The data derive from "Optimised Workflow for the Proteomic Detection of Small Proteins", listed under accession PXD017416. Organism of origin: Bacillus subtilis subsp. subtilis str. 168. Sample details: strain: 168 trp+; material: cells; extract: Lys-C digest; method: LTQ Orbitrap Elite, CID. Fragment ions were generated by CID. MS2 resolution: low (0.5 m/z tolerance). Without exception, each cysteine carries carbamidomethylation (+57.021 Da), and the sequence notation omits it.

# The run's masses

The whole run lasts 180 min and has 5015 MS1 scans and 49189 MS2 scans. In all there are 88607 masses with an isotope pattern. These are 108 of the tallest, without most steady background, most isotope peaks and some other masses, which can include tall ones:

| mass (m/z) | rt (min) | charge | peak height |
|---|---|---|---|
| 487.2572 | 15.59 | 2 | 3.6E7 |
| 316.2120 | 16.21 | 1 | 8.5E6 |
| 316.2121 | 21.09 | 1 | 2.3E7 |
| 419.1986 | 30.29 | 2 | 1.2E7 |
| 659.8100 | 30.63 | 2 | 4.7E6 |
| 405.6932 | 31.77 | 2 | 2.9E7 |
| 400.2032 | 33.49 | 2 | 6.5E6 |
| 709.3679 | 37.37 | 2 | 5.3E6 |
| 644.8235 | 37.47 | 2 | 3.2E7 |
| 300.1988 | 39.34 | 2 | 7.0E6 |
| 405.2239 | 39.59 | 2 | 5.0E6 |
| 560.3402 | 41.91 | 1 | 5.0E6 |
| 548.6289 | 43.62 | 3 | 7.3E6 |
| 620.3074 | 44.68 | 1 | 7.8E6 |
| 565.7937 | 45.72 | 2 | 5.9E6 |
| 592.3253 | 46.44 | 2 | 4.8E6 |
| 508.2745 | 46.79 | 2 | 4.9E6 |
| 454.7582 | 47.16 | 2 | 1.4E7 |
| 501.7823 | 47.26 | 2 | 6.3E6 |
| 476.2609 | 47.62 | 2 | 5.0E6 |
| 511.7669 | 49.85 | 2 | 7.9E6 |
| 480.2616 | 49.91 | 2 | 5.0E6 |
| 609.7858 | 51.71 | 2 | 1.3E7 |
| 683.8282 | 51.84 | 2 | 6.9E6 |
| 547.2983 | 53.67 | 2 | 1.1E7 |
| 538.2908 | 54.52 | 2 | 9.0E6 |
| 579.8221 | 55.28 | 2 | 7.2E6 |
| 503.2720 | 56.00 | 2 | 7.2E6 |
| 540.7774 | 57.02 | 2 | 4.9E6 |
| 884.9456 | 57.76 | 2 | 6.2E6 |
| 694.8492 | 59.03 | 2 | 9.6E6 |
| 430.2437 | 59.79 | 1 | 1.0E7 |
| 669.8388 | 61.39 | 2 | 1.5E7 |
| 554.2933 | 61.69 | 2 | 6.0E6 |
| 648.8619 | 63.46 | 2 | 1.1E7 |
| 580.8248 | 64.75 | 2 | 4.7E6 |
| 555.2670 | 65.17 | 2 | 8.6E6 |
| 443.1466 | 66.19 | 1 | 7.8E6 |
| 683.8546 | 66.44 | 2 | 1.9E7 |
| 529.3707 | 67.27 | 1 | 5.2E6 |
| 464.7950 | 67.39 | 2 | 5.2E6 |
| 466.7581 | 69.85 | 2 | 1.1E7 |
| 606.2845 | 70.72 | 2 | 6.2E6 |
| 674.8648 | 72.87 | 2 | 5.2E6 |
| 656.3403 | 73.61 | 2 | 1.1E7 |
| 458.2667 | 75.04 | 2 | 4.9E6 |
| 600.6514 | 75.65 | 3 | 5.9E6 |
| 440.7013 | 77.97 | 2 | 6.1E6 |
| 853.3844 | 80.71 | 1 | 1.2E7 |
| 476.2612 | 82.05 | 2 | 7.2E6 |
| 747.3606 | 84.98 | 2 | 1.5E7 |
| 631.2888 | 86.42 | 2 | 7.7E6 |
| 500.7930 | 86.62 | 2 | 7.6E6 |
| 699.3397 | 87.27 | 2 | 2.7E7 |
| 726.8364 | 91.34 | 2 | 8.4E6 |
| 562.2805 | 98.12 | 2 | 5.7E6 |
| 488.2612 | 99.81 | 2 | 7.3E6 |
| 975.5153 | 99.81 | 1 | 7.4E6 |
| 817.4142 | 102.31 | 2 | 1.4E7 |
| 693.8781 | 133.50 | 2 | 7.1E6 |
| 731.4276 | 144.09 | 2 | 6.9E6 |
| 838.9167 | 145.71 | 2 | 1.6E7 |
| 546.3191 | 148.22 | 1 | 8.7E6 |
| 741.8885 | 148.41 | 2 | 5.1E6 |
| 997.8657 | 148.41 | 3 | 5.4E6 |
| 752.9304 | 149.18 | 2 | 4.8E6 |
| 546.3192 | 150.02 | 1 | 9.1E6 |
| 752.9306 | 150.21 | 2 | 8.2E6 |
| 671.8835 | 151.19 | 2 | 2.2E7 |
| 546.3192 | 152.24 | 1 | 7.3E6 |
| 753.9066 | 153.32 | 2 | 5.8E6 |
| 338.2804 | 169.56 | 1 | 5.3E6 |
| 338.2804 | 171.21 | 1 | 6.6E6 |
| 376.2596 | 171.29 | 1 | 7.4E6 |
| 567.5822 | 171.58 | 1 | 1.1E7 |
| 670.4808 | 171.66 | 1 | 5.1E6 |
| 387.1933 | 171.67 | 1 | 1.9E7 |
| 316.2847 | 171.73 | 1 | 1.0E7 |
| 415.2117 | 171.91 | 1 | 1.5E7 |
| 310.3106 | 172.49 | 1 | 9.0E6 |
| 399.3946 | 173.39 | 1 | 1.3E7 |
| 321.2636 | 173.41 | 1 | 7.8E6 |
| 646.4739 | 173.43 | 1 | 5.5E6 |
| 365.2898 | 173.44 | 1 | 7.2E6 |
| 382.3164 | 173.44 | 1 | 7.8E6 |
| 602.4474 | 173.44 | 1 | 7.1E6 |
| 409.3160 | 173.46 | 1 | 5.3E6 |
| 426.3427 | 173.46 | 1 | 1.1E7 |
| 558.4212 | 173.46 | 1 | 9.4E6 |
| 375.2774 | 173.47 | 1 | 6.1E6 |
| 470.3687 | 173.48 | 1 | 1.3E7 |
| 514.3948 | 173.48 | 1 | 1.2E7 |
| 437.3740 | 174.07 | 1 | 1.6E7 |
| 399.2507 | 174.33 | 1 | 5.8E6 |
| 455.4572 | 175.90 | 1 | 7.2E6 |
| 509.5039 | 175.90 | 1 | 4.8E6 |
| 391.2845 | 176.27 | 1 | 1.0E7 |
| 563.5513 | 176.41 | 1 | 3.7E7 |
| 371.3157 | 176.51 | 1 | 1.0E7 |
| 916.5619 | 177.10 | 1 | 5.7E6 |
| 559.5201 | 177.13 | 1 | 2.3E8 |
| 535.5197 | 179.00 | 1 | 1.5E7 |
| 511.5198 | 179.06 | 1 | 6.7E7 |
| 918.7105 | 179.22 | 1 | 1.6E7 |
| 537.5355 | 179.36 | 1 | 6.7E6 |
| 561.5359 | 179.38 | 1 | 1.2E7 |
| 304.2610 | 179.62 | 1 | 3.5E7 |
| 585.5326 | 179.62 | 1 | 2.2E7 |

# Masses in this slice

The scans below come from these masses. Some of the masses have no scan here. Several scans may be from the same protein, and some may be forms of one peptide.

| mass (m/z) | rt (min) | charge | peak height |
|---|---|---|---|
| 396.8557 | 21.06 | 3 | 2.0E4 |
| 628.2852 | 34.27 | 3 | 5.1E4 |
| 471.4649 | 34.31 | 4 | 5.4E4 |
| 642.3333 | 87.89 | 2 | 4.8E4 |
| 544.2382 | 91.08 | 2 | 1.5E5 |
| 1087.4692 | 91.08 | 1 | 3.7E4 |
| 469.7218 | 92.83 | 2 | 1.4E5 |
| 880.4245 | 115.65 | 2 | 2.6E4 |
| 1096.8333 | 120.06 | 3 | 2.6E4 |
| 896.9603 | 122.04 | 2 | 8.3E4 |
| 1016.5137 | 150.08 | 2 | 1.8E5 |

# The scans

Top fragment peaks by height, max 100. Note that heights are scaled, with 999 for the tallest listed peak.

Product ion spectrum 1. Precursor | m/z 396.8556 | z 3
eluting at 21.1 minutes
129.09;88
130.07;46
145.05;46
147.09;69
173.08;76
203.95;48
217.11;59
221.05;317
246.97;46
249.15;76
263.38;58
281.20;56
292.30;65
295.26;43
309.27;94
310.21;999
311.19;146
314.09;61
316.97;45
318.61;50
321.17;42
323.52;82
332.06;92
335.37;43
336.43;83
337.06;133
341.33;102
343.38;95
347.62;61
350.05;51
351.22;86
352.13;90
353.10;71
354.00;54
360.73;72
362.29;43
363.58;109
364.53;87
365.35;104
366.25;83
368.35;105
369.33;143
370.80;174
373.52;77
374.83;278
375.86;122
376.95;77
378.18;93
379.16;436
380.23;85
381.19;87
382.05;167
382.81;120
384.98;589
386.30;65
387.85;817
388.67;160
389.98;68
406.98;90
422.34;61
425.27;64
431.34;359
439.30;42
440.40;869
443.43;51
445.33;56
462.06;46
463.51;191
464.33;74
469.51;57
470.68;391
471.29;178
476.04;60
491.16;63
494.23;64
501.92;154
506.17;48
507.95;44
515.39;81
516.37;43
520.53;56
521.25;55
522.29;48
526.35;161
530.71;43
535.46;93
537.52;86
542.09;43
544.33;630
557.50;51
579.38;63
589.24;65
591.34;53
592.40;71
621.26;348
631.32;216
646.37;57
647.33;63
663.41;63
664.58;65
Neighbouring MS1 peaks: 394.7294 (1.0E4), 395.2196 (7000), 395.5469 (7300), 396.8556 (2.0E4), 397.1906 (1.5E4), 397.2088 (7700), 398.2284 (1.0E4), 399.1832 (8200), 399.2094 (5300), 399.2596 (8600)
Likeliest peptide: TFREETDYK (0.98)
Interpreted peaks:
- y1, 147.09
- y2, 310.21
- y3, 425.27
- y4, 526.35
- y7^2, 470.68
- y8^2, 544.33
- b2, 249.15
- b5, 663.41
- b5^2, 332.06
- b7^2, 440.40
- y1-18, 129.09
- b7-18^2, 431.34
- a2, 221.05

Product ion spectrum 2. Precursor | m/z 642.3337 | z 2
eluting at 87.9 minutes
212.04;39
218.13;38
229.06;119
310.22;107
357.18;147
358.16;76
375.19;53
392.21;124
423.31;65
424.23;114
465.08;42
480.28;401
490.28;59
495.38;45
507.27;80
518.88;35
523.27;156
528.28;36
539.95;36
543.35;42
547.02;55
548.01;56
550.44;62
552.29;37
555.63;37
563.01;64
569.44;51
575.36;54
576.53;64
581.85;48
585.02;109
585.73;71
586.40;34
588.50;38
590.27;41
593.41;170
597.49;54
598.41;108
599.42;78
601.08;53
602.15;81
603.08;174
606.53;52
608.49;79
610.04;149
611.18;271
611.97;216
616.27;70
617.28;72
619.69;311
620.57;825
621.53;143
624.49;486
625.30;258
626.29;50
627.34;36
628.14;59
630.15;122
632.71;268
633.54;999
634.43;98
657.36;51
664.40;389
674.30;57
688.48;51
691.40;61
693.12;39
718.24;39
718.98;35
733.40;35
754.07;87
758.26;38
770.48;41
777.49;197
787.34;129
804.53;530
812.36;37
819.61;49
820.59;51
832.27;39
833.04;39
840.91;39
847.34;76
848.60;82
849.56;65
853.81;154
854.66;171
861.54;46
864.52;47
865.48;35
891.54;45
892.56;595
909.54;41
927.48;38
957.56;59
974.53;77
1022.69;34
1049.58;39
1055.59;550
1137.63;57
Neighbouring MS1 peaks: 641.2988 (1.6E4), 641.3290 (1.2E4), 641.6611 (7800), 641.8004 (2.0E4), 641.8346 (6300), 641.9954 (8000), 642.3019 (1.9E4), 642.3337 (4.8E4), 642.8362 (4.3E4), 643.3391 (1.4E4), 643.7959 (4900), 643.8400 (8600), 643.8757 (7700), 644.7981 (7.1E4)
Likeliest peptide: NNYDIAIGLYK (0.99)
Interpreted peaks:
- y2, 310.22
- y3, 423.31
- y4, 480.28
- y5, 593.41
- y6, 664.40
- y7, 777.49
- y8, 892.56
- y9, 1055.59
- b2, 229.06
- b3, 392.21
- b4, 507.27
- b6, 691.40
- b7, 804.53
- b8, 861.54
- b9, 974.53
- b10, 1137.63
- b2-17, 212.04
- b3-17, 375.19
- b4-17, 490.28
- b6-17, 674.30
- b7-17, 787.34
- b9-17, 957.56
- p-18^2, 633.54

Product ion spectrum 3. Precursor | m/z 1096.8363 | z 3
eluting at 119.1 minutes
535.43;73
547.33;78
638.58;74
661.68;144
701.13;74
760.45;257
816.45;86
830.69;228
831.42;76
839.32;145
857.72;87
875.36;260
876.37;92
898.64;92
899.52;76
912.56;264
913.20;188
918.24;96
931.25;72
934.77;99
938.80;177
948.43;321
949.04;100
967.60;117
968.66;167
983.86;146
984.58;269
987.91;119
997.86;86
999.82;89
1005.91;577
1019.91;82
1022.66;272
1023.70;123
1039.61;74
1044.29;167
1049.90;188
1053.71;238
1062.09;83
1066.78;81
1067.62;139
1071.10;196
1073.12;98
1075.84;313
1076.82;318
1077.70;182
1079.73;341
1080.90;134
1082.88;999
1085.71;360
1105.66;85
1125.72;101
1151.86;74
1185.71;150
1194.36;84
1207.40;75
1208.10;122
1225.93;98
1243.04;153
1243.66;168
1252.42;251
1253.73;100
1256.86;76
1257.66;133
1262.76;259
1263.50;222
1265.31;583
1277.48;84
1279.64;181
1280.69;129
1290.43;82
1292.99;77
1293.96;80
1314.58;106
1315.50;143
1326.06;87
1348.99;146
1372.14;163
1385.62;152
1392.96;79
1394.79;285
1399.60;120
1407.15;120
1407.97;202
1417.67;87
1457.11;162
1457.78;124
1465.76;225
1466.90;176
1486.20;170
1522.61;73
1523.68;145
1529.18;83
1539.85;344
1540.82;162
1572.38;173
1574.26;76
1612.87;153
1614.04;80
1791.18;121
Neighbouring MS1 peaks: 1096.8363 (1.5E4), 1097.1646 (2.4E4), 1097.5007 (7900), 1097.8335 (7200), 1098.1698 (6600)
Likeliest peptide: unassigned

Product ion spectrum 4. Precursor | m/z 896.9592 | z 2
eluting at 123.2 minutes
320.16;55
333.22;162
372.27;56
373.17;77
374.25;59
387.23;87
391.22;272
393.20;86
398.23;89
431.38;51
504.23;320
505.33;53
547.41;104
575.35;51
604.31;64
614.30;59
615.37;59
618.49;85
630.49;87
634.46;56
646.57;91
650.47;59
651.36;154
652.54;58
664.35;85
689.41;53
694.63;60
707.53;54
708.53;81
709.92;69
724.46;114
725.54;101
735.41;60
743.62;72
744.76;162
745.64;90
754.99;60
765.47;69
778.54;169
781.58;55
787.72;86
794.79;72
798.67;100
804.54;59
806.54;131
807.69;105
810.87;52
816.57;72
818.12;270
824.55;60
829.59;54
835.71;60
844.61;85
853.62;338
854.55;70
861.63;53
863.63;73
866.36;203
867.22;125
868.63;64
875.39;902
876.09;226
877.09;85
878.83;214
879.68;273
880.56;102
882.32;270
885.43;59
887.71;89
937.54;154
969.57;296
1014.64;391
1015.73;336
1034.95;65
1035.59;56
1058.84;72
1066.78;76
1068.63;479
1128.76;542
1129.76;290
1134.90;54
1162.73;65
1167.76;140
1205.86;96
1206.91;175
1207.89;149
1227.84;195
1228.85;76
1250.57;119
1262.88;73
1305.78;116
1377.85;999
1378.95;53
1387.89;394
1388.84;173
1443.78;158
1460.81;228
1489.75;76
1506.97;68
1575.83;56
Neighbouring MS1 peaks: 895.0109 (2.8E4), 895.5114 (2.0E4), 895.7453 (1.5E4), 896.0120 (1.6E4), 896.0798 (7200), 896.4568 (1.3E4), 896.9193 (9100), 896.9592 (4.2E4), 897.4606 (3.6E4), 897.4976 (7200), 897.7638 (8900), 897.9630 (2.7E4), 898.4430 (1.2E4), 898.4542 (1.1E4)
Likeliest peptide: [+43.0058]-DKEPLVVYATSVDWK (0.80)
Interpreted peaks:
- y2, 333.22
- y4, 547.41
- y5, 634.46
- y6, 735.41
- y8, 969.57
- y9, 1068.63
- y10, 1167.76
- y12, 1377.85
- y12^2, 689.41
- y13, 1506.97
- y14^2, 818.12
- b7, 824.55
- b13, 1460.81
- y11-18, 1262.88
- y13-17, 1489.75
- b3-18, 398.23
- b6-18, 707.53
- b6-17, 708.53
- b13-17, 1443.78
- y7 or b7-18, 806.54
- y12+i, 1378.95

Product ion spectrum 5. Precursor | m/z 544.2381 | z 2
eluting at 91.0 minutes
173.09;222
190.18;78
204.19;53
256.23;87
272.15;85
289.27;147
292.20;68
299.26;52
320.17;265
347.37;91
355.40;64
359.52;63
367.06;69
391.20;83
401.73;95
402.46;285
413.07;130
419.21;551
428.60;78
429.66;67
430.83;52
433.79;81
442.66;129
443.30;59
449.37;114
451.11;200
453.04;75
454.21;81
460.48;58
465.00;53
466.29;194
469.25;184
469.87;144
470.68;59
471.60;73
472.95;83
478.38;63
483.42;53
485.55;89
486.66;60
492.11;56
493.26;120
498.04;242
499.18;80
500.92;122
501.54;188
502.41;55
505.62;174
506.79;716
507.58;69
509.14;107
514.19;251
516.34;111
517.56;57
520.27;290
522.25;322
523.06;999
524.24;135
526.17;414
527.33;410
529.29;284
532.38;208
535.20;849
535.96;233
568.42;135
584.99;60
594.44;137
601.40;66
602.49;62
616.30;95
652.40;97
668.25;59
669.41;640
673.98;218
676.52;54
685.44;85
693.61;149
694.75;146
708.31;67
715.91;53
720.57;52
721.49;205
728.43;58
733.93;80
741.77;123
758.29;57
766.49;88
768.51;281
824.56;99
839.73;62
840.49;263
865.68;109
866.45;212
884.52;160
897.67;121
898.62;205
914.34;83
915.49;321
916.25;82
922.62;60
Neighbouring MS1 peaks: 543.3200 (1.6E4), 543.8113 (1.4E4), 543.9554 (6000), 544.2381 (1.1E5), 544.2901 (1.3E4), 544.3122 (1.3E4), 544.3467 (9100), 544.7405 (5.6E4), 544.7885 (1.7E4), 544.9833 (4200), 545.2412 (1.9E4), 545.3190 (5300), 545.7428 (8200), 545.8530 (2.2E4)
Likeliest peptide: [+43.0058]-EFVTNSYQG (0.90)
Interpreted peaks:
- y2, 204.19
- y4, 454.21
- y5, 568.42
- y6, 669.41
- y7, 768.51
- y8, 915.49
- b1, 173.09
- b2, 320.17
- b3, 419.21
- b4, 520.27
- b7, 884.52
- b5-18, 616.30
- b7-18, 866.45
- a2, 292.20
- a3, 391.20
- p-18^2, 535.20

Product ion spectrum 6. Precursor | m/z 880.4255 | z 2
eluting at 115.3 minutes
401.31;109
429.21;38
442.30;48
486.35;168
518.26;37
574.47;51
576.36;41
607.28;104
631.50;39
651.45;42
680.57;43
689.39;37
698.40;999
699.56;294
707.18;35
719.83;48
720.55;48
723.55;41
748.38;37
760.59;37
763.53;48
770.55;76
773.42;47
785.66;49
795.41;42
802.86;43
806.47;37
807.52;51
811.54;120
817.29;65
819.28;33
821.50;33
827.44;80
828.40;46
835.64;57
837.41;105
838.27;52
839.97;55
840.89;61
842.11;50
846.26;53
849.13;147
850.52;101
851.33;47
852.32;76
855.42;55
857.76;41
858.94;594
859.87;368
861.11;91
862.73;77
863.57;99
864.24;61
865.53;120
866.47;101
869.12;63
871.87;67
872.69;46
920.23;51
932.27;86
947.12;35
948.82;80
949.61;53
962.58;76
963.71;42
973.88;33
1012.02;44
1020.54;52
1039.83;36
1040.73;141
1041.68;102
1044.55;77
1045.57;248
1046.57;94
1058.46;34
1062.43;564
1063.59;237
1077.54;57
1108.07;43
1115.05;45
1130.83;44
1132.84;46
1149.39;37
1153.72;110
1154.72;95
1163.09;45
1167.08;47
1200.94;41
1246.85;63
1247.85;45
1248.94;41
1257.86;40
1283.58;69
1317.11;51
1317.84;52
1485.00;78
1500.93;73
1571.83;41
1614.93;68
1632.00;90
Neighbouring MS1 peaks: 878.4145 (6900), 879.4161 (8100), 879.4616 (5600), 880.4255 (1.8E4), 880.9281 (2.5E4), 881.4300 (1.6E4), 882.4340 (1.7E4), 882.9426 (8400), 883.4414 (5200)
Likeliest peptide: DAEQYLDNIPDPIEK (0.99)
Interpreted peaks:
- y4, 486.35
- y6, 698.40
- y7, 811.54
- y9, 1040.73
- y10, 1153.72
- b5, 607.28
- b9, 1062.43
- b9-18, 1044.55
- b9-17, 1045.57
- y6+i, 699.56
- y9+i, 1041.68
- b9-17+i, 1046.57
- b9+i, 1063.59
- y10+i, 1154.72

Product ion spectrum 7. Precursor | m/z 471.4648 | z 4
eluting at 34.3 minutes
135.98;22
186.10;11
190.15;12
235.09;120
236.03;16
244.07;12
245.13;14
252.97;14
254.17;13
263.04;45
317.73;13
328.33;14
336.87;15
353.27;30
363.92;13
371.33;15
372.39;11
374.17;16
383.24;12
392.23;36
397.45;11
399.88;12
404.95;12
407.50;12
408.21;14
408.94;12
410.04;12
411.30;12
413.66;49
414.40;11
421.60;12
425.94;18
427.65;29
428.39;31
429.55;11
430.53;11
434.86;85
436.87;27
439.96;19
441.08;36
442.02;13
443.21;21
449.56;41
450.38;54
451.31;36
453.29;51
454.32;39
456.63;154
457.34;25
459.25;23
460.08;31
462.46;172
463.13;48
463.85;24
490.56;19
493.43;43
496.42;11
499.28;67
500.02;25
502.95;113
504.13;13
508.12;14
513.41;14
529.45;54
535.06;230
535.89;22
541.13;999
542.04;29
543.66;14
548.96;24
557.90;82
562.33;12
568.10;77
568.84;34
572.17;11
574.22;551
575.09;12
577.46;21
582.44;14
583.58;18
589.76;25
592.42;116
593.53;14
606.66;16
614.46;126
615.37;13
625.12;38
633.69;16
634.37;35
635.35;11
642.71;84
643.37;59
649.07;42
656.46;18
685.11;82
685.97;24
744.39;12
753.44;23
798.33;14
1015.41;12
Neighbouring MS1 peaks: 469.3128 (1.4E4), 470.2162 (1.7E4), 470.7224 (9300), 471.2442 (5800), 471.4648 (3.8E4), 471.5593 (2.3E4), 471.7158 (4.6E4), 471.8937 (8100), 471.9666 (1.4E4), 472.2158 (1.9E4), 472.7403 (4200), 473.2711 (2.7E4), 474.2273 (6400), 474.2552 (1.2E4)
Likeliest peptide: YVDHGQDAEYAMEARK (0.99)
Interpreted peaks:
- y5, 634.37
- y6^2, 353.27
- y9^2, 535.06
- y10^2, 592.42
- y12^2, 685.11
- y13^2, 753.44
- y14^3, 541.13
- y15^3, 574.22
- b2, 263.04
- b10^2, 589.76
- a2, 235.09
- b8-18^2 or y7^2, 434.86
- y13^3 or y4, 502.95
- y5+i, 635.35

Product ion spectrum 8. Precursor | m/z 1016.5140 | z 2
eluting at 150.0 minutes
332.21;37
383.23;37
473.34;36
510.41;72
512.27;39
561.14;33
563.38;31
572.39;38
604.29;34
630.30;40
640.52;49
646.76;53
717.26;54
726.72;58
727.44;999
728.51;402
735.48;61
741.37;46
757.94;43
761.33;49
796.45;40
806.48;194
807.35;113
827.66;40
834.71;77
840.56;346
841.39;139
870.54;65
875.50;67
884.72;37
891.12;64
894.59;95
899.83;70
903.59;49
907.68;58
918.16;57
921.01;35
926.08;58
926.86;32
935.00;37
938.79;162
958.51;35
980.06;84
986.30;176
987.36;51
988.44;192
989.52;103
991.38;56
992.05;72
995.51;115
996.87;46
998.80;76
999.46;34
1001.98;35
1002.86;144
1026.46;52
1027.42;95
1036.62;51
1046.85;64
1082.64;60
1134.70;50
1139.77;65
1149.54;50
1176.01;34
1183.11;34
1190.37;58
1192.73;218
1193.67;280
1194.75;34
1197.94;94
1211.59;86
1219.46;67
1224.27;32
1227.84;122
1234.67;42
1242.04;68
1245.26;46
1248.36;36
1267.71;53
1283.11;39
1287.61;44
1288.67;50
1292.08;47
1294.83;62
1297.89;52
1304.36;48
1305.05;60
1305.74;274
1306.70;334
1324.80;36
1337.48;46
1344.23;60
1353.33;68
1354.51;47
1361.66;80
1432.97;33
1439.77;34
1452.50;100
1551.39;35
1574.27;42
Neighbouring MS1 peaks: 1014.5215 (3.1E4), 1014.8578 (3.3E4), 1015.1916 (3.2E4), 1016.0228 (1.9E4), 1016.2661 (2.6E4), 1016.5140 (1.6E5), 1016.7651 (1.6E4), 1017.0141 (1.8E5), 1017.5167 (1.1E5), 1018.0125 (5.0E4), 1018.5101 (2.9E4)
Likeliest peptide: [+43.0058]-ISSADSMASLWIPQLGGQK (0.90)
Interpreted peaks:
- y3, 332.21
- y7, 727.44
- y8, 840.56
- y10, 1139.77
- y12, 1297.89
- y18^2, 938.79
- b6, 604.29
- b7, 735.48
- b8, 806.48
- b11, 1192.73
- b12, 1305.74
- b9-18, 875.50
- b10-18, 988.44
- b12-18, 1287.61
- y7+i, 728.51
- b8+i, 807.35
- y8+i, 841.39
- b10-18+i, 989.52

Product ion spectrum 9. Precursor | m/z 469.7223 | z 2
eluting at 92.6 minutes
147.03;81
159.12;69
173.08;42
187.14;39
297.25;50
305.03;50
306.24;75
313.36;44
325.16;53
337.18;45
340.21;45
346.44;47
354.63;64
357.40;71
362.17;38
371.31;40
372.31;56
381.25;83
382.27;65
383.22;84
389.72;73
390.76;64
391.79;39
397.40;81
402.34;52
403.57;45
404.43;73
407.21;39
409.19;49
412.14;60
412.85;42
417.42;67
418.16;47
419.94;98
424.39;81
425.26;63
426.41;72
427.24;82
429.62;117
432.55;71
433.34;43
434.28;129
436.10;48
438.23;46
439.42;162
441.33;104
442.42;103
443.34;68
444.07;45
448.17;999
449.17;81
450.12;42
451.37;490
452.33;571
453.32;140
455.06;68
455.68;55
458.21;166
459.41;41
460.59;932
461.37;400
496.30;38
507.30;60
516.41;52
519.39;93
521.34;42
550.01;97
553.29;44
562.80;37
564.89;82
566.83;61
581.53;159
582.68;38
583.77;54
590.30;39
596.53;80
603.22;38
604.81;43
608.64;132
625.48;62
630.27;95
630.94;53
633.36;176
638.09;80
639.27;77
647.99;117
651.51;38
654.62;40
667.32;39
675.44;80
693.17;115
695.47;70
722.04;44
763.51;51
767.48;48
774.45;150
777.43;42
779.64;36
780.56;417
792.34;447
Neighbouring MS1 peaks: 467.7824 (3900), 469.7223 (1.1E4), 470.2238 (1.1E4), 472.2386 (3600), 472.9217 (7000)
Likeliest peptide: [+43.0058]-DFNSWVK (0.80)
Interpreted peaks:
- y1, 147.03
- y4, 519.39
- y5, 633.36
- y6, 780.56
- b2, 306.24
- b3, 419.94
- b4, 507.30
- b5, 693.17
- b6, 792.34
- b6-18, 774.45
- p-18^2, 460.59

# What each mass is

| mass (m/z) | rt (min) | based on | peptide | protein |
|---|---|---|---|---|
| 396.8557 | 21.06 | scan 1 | TFREETDYK | rapG |
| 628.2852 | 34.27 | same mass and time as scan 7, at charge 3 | YVDHGQDAEYAMEARK | qoxA |
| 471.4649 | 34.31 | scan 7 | YVDHGQDAEYAMEARK | qoxA |
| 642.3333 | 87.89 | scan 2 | NNYDIAIGLYK | rapG |
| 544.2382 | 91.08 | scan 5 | [+43.0058]-EFVTNSYQG | yokG (or a close relative) |
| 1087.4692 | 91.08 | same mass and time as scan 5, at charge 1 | [+43.0058]-EFVTNSYQG | yokG (or a close relative) |
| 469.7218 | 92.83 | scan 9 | [+43.0058]-DFNSWVK (uncertain) | qoxA, if the peptide is right |
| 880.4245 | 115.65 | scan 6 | DAEQYLDNIPDPIEK | rapG |
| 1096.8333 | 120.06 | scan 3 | unlabelled | - |
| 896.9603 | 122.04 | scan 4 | [+43.0058]-DKEPLVVYATSVDWK (uncertain) | qoxA, if the peptide is right |
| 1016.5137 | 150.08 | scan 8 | [+43.0058]-ISSADSMASLWIPQLGGQK | qoxA |

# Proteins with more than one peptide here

- Scans 1, 2 and 6: 3 peptides of Regulatory protein RapG (rapG, O32294). These scans cover residues 102-127 and 157-165 of its 365 residues.
- Scans 7 and 8: 2 peptides of Quinol oxidase subunit 2 (qoxA, P34957). These scans cover residues 169-187 and 274-289 of its 321 residues. Scans 4 and 9 may belong here too.